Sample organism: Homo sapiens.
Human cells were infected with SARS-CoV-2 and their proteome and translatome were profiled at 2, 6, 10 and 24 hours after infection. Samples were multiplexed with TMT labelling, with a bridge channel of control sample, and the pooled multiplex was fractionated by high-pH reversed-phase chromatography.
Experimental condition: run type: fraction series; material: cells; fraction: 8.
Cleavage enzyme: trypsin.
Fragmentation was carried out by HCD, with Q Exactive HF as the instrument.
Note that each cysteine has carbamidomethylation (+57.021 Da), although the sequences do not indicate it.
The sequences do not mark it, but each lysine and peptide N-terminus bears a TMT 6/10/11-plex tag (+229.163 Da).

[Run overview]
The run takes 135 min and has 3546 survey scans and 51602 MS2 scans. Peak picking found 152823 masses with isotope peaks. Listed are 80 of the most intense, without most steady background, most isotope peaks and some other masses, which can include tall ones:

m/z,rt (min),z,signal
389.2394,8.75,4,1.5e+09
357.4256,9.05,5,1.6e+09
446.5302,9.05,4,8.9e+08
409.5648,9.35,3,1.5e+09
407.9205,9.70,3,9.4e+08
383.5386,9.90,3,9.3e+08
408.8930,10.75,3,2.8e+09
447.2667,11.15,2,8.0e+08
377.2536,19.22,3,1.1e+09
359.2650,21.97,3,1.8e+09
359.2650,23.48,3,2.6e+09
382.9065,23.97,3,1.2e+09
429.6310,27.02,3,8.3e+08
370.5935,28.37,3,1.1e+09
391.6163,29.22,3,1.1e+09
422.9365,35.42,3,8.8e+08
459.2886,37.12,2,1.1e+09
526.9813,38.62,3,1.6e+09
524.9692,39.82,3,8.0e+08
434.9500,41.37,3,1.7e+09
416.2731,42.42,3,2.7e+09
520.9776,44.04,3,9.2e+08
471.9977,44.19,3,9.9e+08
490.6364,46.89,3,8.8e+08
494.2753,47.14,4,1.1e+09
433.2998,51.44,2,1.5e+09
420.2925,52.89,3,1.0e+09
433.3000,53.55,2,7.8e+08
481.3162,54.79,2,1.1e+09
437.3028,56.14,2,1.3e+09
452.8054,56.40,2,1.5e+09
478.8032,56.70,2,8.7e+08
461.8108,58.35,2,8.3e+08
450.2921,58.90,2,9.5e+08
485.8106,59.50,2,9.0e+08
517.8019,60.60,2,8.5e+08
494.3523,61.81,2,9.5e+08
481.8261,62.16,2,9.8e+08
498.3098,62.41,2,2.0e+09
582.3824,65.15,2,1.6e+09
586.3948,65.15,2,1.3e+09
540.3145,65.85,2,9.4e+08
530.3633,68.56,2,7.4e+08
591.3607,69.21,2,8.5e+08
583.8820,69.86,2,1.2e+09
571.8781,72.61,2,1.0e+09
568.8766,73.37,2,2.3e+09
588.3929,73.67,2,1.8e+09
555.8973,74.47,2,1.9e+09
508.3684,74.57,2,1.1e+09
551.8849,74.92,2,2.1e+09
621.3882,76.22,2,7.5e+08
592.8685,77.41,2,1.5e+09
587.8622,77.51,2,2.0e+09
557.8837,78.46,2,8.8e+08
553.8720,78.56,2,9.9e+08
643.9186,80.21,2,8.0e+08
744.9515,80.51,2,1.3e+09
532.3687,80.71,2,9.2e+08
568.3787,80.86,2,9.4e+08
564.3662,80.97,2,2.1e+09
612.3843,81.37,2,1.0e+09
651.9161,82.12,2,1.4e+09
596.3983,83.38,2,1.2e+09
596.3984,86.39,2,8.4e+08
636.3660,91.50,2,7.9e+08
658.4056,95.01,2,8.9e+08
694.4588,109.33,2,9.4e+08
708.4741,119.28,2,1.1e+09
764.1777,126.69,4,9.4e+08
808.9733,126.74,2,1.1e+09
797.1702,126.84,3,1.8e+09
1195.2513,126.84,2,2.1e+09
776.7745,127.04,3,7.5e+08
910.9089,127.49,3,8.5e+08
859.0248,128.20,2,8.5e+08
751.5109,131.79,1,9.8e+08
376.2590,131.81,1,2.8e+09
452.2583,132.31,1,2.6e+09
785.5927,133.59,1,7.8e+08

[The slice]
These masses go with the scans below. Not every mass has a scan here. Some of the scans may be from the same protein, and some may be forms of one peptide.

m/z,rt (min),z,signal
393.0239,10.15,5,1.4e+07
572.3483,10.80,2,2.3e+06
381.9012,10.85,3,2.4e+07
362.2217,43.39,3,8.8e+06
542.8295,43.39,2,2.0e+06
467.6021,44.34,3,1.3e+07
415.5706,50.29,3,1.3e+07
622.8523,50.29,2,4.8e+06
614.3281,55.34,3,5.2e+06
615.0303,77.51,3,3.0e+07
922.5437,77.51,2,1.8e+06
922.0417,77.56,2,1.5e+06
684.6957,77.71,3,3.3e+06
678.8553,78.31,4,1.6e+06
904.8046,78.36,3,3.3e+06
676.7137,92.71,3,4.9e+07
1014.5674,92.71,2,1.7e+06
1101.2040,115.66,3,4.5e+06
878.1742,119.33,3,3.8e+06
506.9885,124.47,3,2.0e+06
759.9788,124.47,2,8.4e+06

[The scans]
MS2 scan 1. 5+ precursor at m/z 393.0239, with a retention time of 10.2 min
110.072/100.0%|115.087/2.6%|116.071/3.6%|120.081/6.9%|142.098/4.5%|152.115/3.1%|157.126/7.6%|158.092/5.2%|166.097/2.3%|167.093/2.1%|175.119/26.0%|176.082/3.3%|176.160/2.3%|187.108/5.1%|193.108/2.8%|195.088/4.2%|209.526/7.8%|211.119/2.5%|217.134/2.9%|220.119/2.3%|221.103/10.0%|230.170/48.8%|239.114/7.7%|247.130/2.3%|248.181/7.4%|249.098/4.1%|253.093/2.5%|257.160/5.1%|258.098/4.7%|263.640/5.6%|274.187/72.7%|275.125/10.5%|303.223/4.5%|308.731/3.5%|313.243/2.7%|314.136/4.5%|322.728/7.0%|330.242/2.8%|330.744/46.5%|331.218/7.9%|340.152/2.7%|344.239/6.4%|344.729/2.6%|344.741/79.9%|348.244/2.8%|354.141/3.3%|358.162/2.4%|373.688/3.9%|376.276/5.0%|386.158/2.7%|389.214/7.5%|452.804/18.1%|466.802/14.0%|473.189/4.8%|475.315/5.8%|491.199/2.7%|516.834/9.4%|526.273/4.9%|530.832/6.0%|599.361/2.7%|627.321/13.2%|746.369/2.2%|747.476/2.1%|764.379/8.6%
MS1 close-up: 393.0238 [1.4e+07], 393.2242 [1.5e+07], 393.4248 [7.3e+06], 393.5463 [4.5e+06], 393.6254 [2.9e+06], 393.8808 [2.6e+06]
Ions assigned:
m/z 175.119: y1
m/z 274.187: y2
m/z 389.214: y3
m/z 526.273: y4
m/z 263.640: y4^2
m/z 627.321: y5
m/z 764.379: y6
m/z 331.218: b1
m/z 344.741: b2^2
m/z 466.802: b4^2
m/z 530.832: b5^2
m/z 599.361: b6^2
m/z 158.092: y1-NH3
m/z 257.160: y2-NH3
m/z 746.369: y6-H2O
m/z 373.688: y6-H2O^2
m/z 303.223: a1
m/z 211.119: int(HT-CO)
m/z 221.103: int(HT-H2O)
m/z 239.114: int(HT)
m/z 247.130: int(HH-CO)
m/z 253.093: int(HD)
m/z 275.125: int(HH)
m/z 354.141: int(THD)
m/z 491.199: int(HTHD)
m/z 110.072: imm H
m/z 120.081: imm F
m/z 230.170: cleaved tag
Plausible peptides:
#1 TKPFQHHTHDVR 99%
Protein: U3 small nucleolar RNA-associated protein 4 homolog (UTP4, Q969X6)

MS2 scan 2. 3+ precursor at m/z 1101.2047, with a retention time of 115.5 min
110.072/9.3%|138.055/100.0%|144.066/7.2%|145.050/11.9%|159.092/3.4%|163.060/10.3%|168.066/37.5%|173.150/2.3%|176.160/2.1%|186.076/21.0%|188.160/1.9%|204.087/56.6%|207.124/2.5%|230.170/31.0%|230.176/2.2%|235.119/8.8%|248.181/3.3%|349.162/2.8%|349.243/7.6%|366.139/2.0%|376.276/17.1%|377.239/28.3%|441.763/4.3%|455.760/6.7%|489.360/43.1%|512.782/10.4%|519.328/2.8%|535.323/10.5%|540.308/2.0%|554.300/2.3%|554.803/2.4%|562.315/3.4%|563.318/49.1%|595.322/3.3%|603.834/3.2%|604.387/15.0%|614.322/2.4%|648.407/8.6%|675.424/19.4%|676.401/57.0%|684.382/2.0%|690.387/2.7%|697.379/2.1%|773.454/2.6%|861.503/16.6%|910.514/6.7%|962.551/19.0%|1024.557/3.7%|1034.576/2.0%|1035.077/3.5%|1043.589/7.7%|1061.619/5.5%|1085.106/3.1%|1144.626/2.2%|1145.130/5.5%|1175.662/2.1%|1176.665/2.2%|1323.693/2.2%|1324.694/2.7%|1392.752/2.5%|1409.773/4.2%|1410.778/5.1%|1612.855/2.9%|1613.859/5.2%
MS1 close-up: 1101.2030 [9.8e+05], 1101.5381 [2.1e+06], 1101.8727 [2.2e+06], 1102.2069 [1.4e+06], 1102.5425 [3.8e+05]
Ions assigned: no ion series assigned
Plausible peptides: no reliable match

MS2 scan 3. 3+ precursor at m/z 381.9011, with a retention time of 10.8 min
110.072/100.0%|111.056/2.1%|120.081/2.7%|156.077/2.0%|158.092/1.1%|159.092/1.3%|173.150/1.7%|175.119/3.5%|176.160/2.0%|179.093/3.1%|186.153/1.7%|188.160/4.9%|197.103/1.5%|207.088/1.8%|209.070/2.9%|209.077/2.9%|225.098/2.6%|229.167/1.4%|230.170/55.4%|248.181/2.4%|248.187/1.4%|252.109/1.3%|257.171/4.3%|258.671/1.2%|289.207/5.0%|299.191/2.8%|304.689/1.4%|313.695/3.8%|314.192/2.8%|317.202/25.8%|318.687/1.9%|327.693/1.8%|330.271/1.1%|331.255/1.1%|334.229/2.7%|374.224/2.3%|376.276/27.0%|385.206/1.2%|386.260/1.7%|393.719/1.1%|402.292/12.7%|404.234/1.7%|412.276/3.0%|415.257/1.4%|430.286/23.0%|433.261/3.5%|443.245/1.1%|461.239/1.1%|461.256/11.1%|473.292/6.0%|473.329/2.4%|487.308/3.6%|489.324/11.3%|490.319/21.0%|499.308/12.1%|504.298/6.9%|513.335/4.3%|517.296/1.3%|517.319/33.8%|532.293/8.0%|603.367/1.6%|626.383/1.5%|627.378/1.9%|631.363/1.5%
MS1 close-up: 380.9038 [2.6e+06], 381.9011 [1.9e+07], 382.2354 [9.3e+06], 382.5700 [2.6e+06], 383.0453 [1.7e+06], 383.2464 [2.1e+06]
Ions assigned:
m/z 376.276: y1
m/z 513.335: y2
m/z 257.171: y2^2
m/z 317.202: b1
m/z 374.224: b2
m/z 461.256: b3
m/z 532.293: b4
m/z 631.363: b5
m/z 443.245: b3-H2O
m/z 289.207: a1
m/z 433.261: a3
m/z 504.298: a4
m/z 603.367: a5
m/z 110.072: imm H
m/z 230.170: cleaved tag
Plausible peptides:
#1 SGSAVHK 98%
Protein: U3 small nucleolar RNA-associated protein 4 homolog (UTP4, Q969X6)

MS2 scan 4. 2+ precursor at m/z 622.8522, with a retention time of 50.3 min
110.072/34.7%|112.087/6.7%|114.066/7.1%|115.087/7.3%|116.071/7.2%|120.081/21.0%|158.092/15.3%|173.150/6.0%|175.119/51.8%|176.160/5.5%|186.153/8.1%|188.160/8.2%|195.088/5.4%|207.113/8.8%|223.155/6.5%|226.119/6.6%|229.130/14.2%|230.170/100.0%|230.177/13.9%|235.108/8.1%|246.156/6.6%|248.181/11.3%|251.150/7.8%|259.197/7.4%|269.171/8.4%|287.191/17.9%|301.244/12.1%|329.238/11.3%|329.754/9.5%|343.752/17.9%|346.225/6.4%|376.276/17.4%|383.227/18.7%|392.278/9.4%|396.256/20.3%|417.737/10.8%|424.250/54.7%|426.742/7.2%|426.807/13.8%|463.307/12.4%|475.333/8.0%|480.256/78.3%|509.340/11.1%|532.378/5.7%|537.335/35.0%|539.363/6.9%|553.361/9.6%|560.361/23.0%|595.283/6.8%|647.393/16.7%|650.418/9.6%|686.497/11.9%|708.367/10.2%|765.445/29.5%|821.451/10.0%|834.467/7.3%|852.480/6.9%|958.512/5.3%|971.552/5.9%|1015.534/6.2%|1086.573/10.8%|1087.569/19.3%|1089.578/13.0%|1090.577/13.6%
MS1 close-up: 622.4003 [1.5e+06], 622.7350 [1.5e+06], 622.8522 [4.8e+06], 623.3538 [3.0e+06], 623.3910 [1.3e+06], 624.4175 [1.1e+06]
Ions assigned:
m/z 175.119: y1
m/z 246.156: y2
m/z 480.256: y4
m/z 595.283: y5
m/z 708.367: y6
m/z 821.451: y7
m/z 958.512: y8
m/z 287.191: b1
m/z 424.250: b2
m/z 537.335: b3
m/z 650.418: b4
m/z 765.445: b5
m/z 383.227: b5^2
m/z 852.480: b6
m/z 426.742: b6^2
m/z 158.092: y1-NH3
m/z 229.130: y2-NH3
m/z 834.467: b6-H2O
m/z 417.737: b6-H2O^2
m/z 259.197: a1
m/z 396.256: a2
m/z 509.340: a3
m/z 207.113: int(SF-CO)
m/z 223.155: int(HL-CO)
m/z 235.108: int(SF)
m/z 251.150: int(HL)
m/z 110.072: imm H
m/z 112.087: imm R-NH3
m/z 120.081: imm F
m/z 230.170: cleaved tag
Plausible peptides:
#1 GHLLDSFAR 99%
Protein: Xaa-Pro aminopeptidase 1 (XPNPEP1, Q9NQW7)

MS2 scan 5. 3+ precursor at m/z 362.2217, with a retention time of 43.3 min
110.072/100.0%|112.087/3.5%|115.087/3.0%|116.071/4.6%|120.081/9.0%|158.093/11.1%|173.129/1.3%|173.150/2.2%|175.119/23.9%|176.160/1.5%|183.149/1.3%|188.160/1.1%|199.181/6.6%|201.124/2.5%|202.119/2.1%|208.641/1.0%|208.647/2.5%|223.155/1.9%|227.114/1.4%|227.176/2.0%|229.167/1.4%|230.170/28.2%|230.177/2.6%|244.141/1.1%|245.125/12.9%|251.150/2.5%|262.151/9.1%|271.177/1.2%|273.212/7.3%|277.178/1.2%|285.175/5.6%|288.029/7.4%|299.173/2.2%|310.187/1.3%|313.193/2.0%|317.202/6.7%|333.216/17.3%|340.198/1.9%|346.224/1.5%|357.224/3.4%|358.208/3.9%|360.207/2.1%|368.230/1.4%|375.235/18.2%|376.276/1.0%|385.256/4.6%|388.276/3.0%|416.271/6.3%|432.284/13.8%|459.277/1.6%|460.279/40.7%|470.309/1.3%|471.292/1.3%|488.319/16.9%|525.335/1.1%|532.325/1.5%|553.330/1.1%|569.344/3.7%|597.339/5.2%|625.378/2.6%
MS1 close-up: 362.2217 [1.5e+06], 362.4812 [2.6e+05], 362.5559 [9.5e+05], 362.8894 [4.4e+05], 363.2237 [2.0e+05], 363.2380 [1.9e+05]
Ions assigned:
m/z 175.119: y1
m/z 262.151: y2
m/z 375.235: y3
m/z 488.319: y4
m/z 625.378: y5
m/z 313.193: y5^2
m/z 460.279: b2
m/z 597.339: b3
m/z 299.173: b3^2
m/z 158.093: y1-NH3
m/z 244.141: y2-H2O
m/z 245.125: y2-NH3
m/z 357.224: y3-H2O
m/z 358.208: y3-NH3
m/z 470.309: y4-H2O
m/z 471.292: y4-NH3
m/z 333.216: a1
m/z 432.284: a2
m/z 569.344: a3
m/z 173.129: int(LS-CO)
m/z 199.181: int(LL-CO)
m/z 201.124: int(LS)
m/z 223.155: int(HL-CO)
m/z 227.176: int(LL)
m/z 251.150: int(HL)
m/z 110.072: imm H
m/z 112.087: imm R-NH3
m/z 230.170: cleaved tag
Plausible peptides:
#1 MVHLLSR 99%
Protein: Negative elongation factor C/D (NELFCD, Q8IXH7)

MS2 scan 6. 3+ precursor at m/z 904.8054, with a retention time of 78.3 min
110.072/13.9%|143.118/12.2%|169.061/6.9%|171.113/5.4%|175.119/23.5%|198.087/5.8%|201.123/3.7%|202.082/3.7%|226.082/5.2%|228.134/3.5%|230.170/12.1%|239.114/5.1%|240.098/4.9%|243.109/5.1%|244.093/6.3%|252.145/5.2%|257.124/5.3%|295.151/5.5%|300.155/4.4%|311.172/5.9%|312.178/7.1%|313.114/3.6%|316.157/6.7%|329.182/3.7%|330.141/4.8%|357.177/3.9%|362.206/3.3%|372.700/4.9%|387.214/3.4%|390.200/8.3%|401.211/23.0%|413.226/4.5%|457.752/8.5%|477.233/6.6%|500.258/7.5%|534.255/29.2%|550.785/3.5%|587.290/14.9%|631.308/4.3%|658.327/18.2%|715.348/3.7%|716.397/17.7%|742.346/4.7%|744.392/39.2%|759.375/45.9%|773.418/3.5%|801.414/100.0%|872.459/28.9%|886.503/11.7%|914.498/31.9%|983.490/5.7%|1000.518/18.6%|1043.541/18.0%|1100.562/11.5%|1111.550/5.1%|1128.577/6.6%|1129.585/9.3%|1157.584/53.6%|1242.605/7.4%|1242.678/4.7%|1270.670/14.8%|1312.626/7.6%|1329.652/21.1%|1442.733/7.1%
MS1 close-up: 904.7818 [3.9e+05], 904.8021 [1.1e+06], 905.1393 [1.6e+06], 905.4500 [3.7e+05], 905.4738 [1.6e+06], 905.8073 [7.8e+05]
Ions assigned:
m/z 175.119: y1
m/z 312.178: y2
m/z 413.226: y3
m/z 500.258: y4
m/z 587.290: y5
m/z 658.327: y6
m/z 759.375: y7
m/z 872.459: y8
m/z 1000.518: y9
m/z 1128.577: y10
m/z 1329.652: y12
m/z 1442.733: y13
m/z 390.200: b1
m/z 477.233: b2
m/z 534.255: b3
m/z 631.308: b4
m/z 744.392: b5
m/z 801.414: b6
m/z 914.498: b7
m/z 1043.541: b8
m/z 1100.562: b9
m/z 1157.584: b10
m/z 1270.670: b11
m/z 295.151: y2-NH3
m/z 742.346: y7-NH3
m/z 983.490: y9-NH3
m/z 1111.550: y10-NH3
m/z 1312.626: y12-NH3
m/z 362.206: a1
m/z 716.397: a5
m/z 773.418: a6
m/z 886.503: a7
m/z 1129.585: a10
m/z 1242.678: a11
m/z 143.118: int(LG-CO)
m/z 171.113: int(LG)
m/z 201.123: int(IS)
m/z 202.082: int(SN)
m/z 226.082: int(EGG-H2O)
m/z 228.134: int(GGI)
m/z 239.114: int(TH)
m/z 243.109: int(NQ)
m/z 244.093: int(EGG)
m/z 257.124: int(QQ)
m/z 300.155: int(GIE)
m/z 330.141: int(SNQ)
m/z 357.177: int(GIEG)
m/z 110.072: imm H
m/z 230.170: cleaved tag
Plausible peptides:
#1 CSGPLGIEGGIISNQQITASSTHR 99%
Protein: EGF-like repeat and discoidin I-like domain-containing protein 3 (EDIL3, O43854)

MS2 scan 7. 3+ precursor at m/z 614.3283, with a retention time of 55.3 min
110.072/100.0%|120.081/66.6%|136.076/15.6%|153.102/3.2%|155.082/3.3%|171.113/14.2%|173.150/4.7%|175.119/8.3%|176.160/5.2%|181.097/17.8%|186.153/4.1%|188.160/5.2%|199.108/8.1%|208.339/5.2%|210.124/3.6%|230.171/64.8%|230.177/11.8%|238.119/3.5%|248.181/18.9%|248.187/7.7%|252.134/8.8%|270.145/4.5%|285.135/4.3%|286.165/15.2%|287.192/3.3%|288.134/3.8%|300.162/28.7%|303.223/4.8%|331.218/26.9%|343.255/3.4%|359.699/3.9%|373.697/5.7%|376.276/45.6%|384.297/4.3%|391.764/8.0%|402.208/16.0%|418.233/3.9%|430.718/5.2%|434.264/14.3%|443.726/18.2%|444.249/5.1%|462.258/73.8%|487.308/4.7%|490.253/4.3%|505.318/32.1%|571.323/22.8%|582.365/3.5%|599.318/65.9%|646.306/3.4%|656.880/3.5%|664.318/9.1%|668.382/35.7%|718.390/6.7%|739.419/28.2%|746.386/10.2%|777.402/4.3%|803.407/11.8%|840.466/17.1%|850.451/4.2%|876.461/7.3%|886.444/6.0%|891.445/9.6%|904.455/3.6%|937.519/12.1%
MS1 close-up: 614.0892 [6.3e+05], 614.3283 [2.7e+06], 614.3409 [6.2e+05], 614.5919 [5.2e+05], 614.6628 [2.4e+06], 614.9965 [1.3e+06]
Ions assigned:
m/z 376.276: y1
m/z 505.318: y2
m/z 668.382: y3
m/z 739.419: y4
m/z 840.466: y5
m/z 937.519: y6
m/z 331.218: b1
m/z 462.258: b2
m/z 599.318: b3
m/z 300.162: b3^2
m/z 746.386: b4
m/z 373.697: b4^2
m/z 803.407: b5
m/z 402.208: b5^2
m/z 904.455: b6
m/z 487.308: y2-H2O
m/z 444.249: b2-H2O
m/z 886.444: b6-H2O
m/z 443.726: b6-H2O^2
m/z 303.223: a1
m/z 434.264: a2
m/z 571.323: a3
m/z 718.390: a4
m/z 876.461: a6
m/z 171.113: int(TP-CO)
m/z 181.097: int(TP-H2O)
m/z 199.108: int(TP)
m/z 252.134: int(PTA-H2O)
m/z 270.145: int(PTA)
m/z 285.135: int(HF)
m/z 110.072: imm H
m/z 120.081: imm F
m/z 136.076: imm Y
m/z 230.171: cleaved tag
Plausible peptides:
#1 TMHFGTPTAYEK 99%
Protein: Xaa-Pro aminopeptidase 1 (XPNPEP1, Q9NQW7)

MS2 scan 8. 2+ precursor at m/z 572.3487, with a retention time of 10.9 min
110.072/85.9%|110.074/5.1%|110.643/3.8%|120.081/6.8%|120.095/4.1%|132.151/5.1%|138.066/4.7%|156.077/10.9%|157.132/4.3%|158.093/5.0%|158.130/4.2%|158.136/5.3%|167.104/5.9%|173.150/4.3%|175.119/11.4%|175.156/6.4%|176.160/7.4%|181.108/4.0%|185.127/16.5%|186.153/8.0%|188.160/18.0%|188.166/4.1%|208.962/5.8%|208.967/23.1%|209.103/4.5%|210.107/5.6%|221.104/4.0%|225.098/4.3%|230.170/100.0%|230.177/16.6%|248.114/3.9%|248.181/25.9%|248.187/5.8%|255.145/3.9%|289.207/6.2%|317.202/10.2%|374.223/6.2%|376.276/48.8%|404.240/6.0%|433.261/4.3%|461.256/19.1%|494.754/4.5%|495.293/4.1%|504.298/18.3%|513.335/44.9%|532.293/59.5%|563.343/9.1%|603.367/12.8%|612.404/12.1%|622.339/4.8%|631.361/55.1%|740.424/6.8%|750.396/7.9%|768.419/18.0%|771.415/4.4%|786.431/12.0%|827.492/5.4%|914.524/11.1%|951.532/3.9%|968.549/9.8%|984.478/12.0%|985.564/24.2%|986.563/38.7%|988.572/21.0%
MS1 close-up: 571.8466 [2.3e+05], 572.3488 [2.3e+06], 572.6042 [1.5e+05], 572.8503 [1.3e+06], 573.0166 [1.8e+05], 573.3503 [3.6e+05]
Same neutral mass as scan 3, at another charge and at about the same time. The peaks in common include that scan's b1, b2, b3, b4, b5, y1 and y2.
Ions assigned:
m/z 376.276: y1
m/z 513.335: y2
m/z 612.404: y3
m/z 827.492: y6
m/z 317.202: b1
m/z 374.223: b2
m/z 461.256: b3
m/z 532.293: b4
m/z 631.361: b5
m/z 768.419: b6
m/z 289.207: a1
m/z 433.261: a3
m/z 504.298: a4
m/z 603.367: a5
m/z 740.424: a6
m/z 563.343: prec-H2O^2
m/z 110.072: imm H
m/z 230.170: cleaved tag
Plausible peptides:
#1 SGSAVHK 99%
Protein: U3 small nucleolar RNA-associated protein 4 homolog (UTP4, Q969X6)

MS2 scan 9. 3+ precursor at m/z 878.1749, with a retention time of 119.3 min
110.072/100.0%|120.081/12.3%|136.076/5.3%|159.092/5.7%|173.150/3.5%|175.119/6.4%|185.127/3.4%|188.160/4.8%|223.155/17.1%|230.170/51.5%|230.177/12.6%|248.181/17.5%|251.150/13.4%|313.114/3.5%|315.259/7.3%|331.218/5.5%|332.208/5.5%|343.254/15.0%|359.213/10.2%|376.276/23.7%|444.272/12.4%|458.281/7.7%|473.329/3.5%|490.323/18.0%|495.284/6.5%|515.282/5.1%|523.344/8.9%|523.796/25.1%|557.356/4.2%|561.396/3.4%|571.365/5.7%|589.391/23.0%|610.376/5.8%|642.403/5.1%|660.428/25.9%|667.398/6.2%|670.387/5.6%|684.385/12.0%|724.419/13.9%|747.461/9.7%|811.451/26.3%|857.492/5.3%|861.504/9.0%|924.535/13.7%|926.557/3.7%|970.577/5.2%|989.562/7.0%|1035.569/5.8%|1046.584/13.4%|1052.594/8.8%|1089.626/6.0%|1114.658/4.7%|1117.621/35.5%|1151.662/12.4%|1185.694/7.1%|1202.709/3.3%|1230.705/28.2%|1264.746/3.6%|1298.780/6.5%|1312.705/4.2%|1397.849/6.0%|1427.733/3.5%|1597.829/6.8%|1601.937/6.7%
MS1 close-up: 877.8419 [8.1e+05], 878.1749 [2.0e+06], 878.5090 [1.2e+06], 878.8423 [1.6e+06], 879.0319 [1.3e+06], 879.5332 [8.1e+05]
Ions assigned:
m/z 376.276: y1
m/z 523.344: y2
m/z 610.376: y3
m/z 667.398: y4
m/z 724.419: y5
m/z 811.451: y6
m/z 924.535: y7
m/z 1052.594: y8
m/z 1151.662: y9
m/z 1264.746: y10
m/z 343.254: b1
m/z 490.323: b2
m/z 589.391: b3
m/z 660.428: b4
m/z 747.461: b5
m/z 861.504: b6
m/z 989.562: b7
m/z 1046.584: b8
m/z 1117.621: b9
m/z 1230.705: b10
m/z 684.385: b11^2
m/z 1035.569: y8-NH3
m/z 315.259: a1
m/z 561.396: a3
m/z 1089.626: a9
m/z 1202.709: a10
m/z 185.127: int(AL)
m/z 223.155: int(LH-CO)
m/z 251.150: int(LH)
m/z 110.072: imm H
m/z 120.081: imm F
m/z 230.170: cleaved tag
Plausible peptides:
#1 LFVASNQGALHIVQLSGGSFK picked at isotope +1 99%
Protein: U3 small nucleolar RNA-associated protein 4 homolog (UTP4, Q969X6)

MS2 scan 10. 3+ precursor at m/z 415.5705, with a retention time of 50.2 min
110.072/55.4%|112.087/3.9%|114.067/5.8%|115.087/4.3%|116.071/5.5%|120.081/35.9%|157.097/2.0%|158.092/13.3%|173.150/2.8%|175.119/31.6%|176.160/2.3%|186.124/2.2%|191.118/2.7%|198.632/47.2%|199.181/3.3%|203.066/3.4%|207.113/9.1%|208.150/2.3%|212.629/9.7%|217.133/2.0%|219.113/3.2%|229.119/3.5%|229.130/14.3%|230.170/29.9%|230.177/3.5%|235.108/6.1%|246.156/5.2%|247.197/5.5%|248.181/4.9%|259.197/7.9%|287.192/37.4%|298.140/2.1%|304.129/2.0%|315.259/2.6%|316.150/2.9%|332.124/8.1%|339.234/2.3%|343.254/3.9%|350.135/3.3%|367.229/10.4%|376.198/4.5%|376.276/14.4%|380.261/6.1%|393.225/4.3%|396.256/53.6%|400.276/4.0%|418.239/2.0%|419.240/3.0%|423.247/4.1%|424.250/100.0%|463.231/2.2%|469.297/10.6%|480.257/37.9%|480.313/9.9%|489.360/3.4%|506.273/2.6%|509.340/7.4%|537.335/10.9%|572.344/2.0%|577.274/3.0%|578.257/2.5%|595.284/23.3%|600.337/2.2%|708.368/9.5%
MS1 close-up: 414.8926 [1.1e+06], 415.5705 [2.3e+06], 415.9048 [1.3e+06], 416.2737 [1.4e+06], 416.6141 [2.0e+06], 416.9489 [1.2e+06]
Same neutral mass as scan 4, in a different charge state and at about the same time. Shared peaks include scan 4's b1, b2, b3, y1, y2, y4, y5 and y6.
Ions assigned:
m/z 175.119: y1
m/z 246.156: y2
m/z 393.225: y3
m/z 480.257: y4
m/z 595.284: y5
m/z 708.368: y6
m/z 287.192: b1
m/z 424.250: b2
m/z 212.629: b2^2
m/z 537.335: b3
m/z 158.092: y1-NH3
m/z 229.130: y2-NH3
m/z 376.198: y3-NH3
m/z 463.231: y4-NH3
m/z 577.274: y5-H2O
m/z 578.257: y5-NH3
m/z 259.197: a1
m/z 396.256: a2
m/z 509.340: a3
m/z 191.118: int(FA-CO)
m/z 203.066: int(DS)
m/z 207.113: int(SF-CO)
m/z 219.113: int(FA)
m/z 229.119: int(LD)
m/z 235.108: int(SF)
m/z 298.140: int(LDS-H2O)
m/z 316.150: int(LDS)
m/z 332.124: int(DSF-H2O)
m/z 350.135: int(DSF)
m/z 110.072: imm H
m/z 112.087: imm R-NH3
m/z 120.081: imm F
m/z 230.170: cleaved tag
Plausible peptides:
#1 GHLLDSFAR 99%
Protein: Xaa-Pro aminopeptidase 1 (XPNPEP1, Q9NQW7)

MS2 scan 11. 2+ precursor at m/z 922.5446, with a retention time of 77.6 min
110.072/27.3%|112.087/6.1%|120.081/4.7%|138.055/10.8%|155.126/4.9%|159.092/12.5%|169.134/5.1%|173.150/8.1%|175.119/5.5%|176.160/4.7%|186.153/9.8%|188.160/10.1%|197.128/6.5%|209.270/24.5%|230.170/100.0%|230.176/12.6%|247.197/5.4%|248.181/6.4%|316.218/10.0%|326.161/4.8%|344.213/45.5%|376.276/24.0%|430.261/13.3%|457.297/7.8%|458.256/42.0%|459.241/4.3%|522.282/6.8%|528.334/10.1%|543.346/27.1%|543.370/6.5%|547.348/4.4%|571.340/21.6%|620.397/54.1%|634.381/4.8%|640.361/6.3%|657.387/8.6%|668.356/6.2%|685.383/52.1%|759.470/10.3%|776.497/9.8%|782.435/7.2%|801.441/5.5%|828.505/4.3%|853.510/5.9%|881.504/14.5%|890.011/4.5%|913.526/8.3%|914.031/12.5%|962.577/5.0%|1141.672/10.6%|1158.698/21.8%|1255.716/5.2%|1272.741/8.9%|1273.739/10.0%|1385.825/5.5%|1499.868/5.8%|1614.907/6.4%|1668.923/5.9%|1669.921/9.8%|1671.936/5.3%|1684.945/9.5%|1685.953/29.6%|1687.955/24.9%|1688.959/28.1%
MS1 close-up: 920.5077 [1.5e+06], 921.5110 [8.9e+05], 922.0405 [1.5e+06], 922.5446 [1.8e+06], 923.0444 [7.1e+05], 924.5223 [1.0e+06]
Ions assigned:
m/z 376.276: y1
m/z 620.397: y3
m/z 776.497: y4
m/z 962.577: y5
m/z 1158.698: y7
m/z 1272.741: y8
m/z 1385.825: y9
m/z 1499.868: y10
m/z 344.213: b1
m/z 458.256: b2
m/z 571.340: b3
m/z 685.383: b4
m/z 782.435: b5
m/z 881.504: b6
m/z 759.470: y4-NH3
m/z 1141.672: y7-NH3
m/z 1255.716: y8-NH3
m/z 668.356: b4-NH3
m/z 316.218: a1
m/z 430.261: a2
m/z 543.346: a3
m/z 657.387: a4
m/z 853.510: a6
m/z 913.526: prec-NH3^2
m/z 169.134: int(PV-CO)
m/z 197.128: int(PV)
m/z 112.087: imm R-NH3
m/z 120.081: imm F
m/z 159.092: imm W
m/z 230.170: cleaved tag
m/z 914.031: prec-NH3^2 isotope
m/z 1273.739: y8 isotope
Plausible peptides:
#1 NNLNPVWRPFK picked at isotope +1 99%
Protein: Copine-3 (CPNE3, O75131)

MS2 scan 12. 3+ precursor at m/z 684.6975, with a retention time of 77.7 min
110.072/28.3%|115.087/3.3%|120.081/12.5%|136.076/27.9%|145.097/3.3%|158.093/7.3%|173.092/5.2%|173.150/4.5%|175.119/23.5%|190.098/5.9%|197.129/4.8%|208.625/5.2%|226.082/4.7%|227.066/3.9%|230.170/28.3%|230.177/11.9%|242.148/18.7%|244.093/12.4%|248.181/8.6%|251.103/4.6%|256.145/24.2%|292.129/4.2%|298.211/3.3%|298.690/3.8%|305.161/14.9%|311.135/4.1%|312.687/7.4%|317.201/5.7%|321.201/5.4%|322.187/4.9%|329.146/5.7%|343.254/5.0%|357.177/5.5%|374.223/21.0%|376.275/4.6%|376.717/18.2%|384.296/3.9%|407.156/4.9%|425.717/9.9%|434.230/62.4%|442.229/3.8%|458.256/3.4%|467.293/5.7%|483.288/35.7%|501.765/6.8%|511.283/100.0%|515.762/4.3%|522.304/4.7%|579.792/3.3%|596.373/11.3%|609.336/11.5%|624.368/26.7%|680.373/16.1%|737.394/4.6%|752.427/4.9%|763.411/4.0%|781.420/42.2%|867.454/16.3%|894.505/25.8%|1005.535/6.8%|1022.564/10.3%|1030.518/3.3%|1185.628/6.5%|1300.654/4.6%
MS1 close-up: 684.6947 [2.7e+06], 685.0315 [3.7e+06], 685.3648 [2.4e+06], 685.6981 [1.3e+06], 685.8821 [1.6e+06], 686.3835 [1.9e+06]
Ions assigned:
m/z 175.119: y1
m/z 322.187: y2
m/z 522.304: y4
m/z 609.336: y5
m/z 680.373: y6
m/z 781.420: y7
m/z 894.505: y8
m/z 1022.564: y9
m/z 1185.628: y10
m/z 1300.654: y11
m/z 317.201: b1
m/z 374.223: b2
m/z 511.283: b3
m/z 256.145: b3^2
m/z 624.368: b4
m/z 312.687: b4^2
m/z 752.427: b5
m/z 376.717: b5^2
m/z 867.454: b6
m/z 434.230: b6^2
m/z 1030.518: b7
m/z 515.762: b7^2
m/z 579.792: b8^2
m/z 158.093: y1-NH3
m/z 305.161: y2-NH3
m/z 763.411: y7-H2O
m/z 1005.535: y9-NH3
m/z 425.717: b6-NH3^2
m/z 483.288: a3
m/z 596.373: a4
m/z 145.097: int(TA-CO)
m/z 173.092: int(TA)
m/z 242.148: int(IQ)
m/z 244.093: int(QD)
m/z 292.129: int(YQ)
m/z 357.177: int(IQD)
m/z 407.156: int(QDY)
m/z 110.072: imm H
m/z 120.081: imm F
m/z 136.076: imm Y
m/z 230.170: cleaved tag
Plausible peptides:
#1 SGHIQDYQITASSIFR 99%
Protein: EGF-like repeat and discoidin I-like domain-containing protein 3 (EDIL3, O43854)

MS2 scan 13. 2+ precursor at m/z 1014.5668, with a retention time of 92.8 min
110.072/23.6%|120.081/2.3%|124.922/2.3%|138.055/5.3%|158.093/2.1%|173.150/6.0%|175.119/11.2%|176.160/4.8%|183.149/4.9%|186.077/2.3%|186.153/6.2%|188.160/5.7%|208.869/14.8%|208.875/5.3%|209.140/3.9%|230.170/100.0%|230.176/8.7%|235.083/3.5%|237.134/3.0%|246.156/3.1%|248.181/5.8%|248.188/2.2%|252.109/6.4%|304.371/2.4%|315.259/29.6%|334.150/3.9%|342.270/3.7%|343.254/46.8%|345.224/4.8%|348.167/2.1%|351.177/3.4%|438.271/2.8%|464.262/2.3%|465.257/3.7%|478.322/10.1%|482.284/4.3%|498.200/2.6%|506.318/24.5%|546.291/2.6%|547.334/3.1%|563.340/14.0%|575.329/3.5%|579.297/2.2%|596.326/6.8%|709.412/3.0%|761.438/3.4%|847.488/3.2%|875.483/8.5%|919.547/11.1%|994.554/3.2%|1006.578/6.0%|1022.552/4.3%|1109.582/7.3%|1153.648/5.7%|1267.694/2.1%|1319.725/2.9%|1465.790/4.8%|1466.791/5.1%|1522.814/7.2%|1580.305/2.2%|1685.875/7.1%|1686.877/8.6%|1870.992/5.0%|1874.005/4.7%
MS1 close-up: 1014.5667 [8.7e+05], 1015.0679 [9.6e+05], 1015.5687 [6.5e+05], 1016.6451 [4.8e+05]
Ions assigned:
m/z 175.119: y1
m/z 246.156: y2
m/z 345.224: y3
m/z 482.284: y4
m/z 596.326: y5
m/z 709.412: y6
m/z 919.547: y8
m/z 1006.578: y9
m/z 1153.648: y10
m/z 1267.694: y11
m/z 1465.790: y13
m/z 1522.814: y14
m/z 1685.875: y15
m/z 343.254: b1
m/z 506.318: b2
m/z 563.340: b3
m/z 761.438: b5
m/z 875.483: b6
m/z 1022.552: b7
m/z 1109.582: b8
m/z 1319.725: b10
m/z 158.093: y1-NH3
m/z 465.257: y4-NH3
m/z 579.297: y5-NH3
m/z 315.259: a1
m/z 478.322: a2
m/z 847.488: a6
m/z 994.554: a7
m/z 209.140: int(HV-CO)
m/z 237.134: int(HV)
m/z 252.109: int(NH)
m/z 351.177: int(NHV)
m/z 438.271: int(PIIN)
m/z 464.262: int(INHV)
m/z 575.329: int(PIINH)
m/z 110.072: imm H
m/z 120.081: imm F
m/z 230.170: cleaved tag
m/z 1466.791: y13 isotope
m/z 1686.877: y15 isotope
Plausible peptides:
#1 LYGPTNFSPIINHVAR 99%
Protein: Copine-3 (CPNE3, O75131)

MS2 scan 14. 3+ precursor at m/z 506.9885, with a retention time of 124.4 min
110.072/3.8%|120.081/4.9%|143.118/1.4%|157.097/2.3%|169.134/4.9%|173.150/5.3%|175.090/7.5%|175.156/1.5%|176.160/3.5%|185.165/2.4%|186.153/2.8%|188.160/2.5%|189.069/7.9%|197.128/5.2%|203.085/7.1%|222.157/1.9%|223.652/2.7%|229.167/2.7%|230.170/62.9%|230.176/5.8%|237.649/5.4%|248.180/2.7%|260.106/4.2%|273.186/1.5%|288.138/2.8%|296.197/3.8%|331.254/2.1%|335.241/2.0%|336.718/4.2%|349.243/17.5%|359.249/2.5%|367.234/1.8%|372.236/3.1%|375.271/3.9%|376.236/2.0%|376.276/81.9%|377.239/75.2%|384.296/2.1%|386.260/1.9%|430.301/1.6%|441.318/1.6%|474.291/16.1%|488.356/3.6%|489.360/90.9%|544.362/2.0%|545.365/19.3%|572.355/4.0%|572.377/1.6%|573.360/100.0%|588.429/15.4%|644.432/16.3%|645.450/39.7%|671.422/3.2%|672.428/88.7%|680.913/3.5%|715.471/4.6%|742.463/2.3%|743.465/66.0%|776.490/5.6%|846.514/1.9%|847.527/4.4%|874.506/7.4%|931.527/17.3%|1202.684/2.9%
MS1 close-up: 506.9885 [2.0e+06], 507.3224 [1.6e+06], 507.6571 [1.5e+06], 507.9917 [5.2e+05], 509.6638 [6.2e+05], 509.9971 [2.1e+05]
Ions assigned:
m/z 376.276: y1
m/z 489.360: y2
m/z 588.429: y3
m/z 645.450: y4
m/z 776.490: y5
m/z 847.527: y6
m/z 377.239: b1
m/z 474.291: b2
m/z 573.360: b3
m/z 672.428: b4
m/z 743.465: b5
m/z 874.506: b6
m/z 931.527: b7
m/z 359.249: y1-NH3
m/z 349.243: a1
m/z 545.365: a3
m/z 644.432: a4
m/z 715.471: a5
m/z 846.514: a6
m/z 157.097: int(GV)
m/z 169.134: int(PV-CO)
m/z 175.090: int(AM-CO)
m/z 189.069: int(MG)
m/z 197.128: int(PV)
m/z 203.085: int(AM)
m/z 260.106: int(AMG)
m/z 288.138: int(MGV)
m/z 296.197: int(PVV)
m/z 367.234: int(PVVA)
m/z 120.081: imm F
m/z 230.170: cleaved tag
Plausible peptides:
#1 FPVVAMGVLK 99%
Protein: Negative elongation factor C/D (NELFCD, Q8IXH7)

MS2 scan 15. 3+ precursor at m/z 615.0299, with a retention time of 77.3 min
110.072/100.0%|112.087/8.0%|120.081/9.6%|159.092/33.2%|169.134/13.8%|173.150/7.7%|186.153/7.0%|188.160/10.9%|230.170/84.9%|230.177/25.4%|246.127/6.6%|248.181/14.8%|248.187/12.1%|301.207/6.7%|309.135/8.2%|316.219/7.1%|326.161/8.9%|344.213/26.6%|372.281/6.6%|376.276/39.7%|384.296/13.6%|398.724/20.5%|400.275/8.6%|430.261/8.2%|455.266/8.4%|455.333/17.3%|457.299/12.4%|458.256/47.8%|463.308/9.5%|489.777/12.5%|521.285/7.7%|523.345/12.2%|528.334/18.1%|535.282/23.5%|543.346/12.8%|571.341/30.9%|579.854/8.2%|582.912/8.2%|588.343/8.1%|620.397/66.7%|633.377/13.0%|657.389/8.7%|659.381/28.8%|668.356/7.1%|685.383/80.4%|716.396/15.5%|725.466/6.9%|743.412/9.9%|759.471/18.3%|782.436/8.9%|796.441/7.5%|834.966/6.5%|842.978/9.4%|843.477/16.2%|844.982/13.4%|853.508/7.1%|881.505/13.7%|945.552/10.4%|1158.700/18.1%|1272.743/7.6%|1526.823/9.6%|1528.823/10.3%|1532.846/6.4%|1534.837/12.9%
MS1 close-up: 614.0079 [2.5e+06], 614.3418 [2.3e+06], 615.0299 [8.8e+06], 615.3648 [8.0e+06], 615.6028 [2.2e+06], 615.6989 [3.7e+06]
Ions assigned:
m/z 376.276: y1
m/z 523.345: y2
m/z 620.397: y3
m/z 1158.700: y7
m/z 579.854: y7^2
m/z 1272.743: y8
m/z 344.213: b1
m/z 458.256: b2
m/z 571.341: b3
m/z 685.383: b4
m/z 782.436: b5
m/z 881.505: b6
m/z 759.471: y4-NH3
m/z 945.552: y5-NH3
m/z 668.356: b4-NH3
m/z 316.219: a1
m/z 430.261: a2
m/z 543.346: a3
m/z 657.389: a4
m/z 853.508: a6
m/z 112.087: imm R-NH3
m/z 120.081: imm F
m/z 159.092: imm W
m/z 230.170: cleaved tag
Plausible peptides:
#1 NNLNPVWRPFK 99%
Protein: Copine-3 (CPNE3, O75131)

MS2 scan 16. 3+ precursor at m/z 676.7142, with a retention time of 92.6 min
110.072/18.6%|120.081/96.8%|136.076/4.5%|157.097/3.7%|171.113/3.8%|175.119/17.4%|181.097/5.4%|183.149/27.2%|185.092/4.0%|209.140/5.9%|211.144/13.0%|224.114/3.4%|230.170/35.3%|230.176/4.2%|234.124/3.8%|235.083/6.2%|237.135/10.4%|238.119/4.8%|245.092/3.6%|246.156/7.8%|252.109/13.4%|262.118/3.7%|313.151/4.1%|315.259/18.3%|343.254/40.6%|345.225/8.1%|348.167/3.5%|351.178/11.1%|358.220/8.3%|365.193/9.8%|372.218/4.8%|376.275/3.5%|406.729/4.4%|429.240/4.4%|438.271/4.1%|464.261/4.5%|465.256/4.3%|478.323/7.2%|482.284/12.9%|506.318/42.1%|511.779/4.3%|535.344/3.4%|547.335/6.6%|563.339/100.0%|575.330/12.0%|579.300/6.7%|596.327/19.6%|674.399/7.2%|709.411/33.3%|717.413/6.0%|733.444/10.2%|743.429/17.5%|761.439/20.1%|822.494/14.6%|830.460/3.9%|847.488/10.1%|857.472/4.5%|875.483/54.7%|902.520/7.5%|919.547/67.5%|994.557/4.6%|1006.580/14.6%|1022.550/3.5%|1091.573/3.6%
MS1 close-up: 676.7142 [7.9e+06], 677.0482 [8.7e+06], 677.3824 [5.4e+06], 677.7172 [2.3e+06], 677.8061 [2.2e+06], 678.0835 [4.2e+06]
Same neutral mass as scan 13, in a different charge state and at about the same time. The peaks in common include that scan's y1, y2, y3, y4, y5, y6, y8 and y9.
Ions assigned:
m/z 175.119: y1
m/z 246.156: y2
m/z 345.225: y3
m/z 482.284: y4
m/z 596.327: y5
m/z 709.411: y6
m/z 822.494: y7
m/z 919.547: y8
m/z 1006.580: y9
m/z 343.254: b1
m/z 506.318: b2
m/z 563.339: b3
m/z 761.439: b5
m/z 875.483: b6
m/z 1022.550: b7
m/z 465.256: y4-NH3
m/z 579.300: y5-NH3
m/z 902.520: y8-NH3
m/z 743.429: b5-H2O
m/z 857.472: b6-H2O
m/z 1091.573: b8-H2O
m/z 315.259: a1
m/z 478.323: a2
m/z 535.344: a3
m/z 733.444: a5
m/z 847.488: a6
m/z 994.557: a7
m/z 157.097: int(SP-CO)
m/z 171.113: int(VA)
m/z 183.149: int(PI-CO)
m/z 185.092: int(SP)
m/z 209.140: int(HV-CO)
m/z 211.144: int(PI)
m/z 224.114: int(NH-CO)
m/z 234.124: int(NF-CO)
m/z 237.135: int(HV)
m/z 252.109: int(NH)
m/z 262.118: int(NF)
m/z 313.151: int(PTN)
m/z 351.178: int(NHV)
m/z 365.193: int(INH)
m/z 438.271: int(PIIN)
m/z 464.261: int(INHV)
m/z 575.330: int(PIINH)
m/z 674.399: int(PIINHV)
m/z 110.072: imm H
m/z 120.081: imm F
m/z 136.076: imm Y
m/z 230.170: cleaved tag
Plausible peptides:
#1 LYGPTNFSPIINHVAR 99%
Protein: Copine-3 (CPNE3, O75131)

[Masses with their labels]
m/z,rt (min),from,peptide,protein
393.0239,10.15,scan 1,TKPFQHHTHDVR,UTP4
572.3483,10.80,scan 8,SGSAVHK,UTP4
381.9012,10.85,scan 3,SGSAVHK,UTP4
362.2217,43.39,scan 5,MVHLLSR,NELFCD
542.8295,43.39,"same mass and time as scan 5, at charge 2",MVHLLSR,NELFCD
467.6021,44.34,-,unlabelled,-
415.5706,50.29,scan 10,GHLLDSFAR,XPNPEP1
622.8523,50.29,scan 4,GHLLDSFAR,XPNPEP1
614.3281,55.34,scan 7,TMHFGTPTAYEK,XPNPEP1
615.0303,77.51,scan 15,NNLNPVWRPFK,CPNE3
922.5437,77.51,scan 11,NNLNPVWRPFK picked at isotope +1,CPNE3
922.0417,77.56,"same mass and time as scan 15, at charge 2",NNLNPVWRPFK,CPNE3
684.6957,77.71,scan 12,SGHIQDYQITASSIFR,EDIL3
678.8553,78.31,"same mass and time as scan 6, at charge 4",CSGPLGIEGGIISNQQITASSTHR,EDIL3
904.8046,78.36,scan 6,CSGPLGIEGGIISNQQITASSTHR,EDIL3
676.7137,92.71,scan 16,LYGPTNFSPIINHVAR,CPNE3
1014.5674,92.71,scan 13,LYGPTNFSPIINHVAR,CPNE3
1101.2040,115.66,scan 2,unlabelled,-
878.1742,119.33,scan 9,LFVASNQGALHIVQLSGGSFK picked at isotope +1,UTP4
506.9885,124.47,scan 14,FPVVAMGVLK,NELFCD
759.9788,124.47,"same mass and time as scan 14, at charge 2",FPVVAMGVLK,NELFCD

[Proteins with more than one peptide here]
- Scans 1, 3, 8 and 9: 3 peptides of U3 small nucleolar RNA-associated protein 4 homolog (UTP4, Q969X6). These scans cover residues 175-181, 280-291 and 452-472 of its 686 residues.
- Scans 4, 7 and 10: 2 peptides of Xaa-Pro aminopeptidase 1 (XPNPEP1, Q9NQW7). These scans cover residues 430-441 and 465-473 of its 623 residues.
- Scans 5 and 14: 2 peptides of Negative elongation factor C/D (NELFCD, Q8IXH7). These scans cover residues 420-429 and 500-506 of its 590 residues.
- Scans 6 and 12: 2 peptides of EGF-like repeat and discoidin I-like domain-containing protein 3 (EDIL3, O43854). These scans cover residues 158-181 and 327-342 of its 480 residues.
- Scans 11, 13, 15 and 16: 2 peptides of Copine-3 (CPNE3, O75131). These scans cover residues 185-195 and 391-406 of its 537 residues.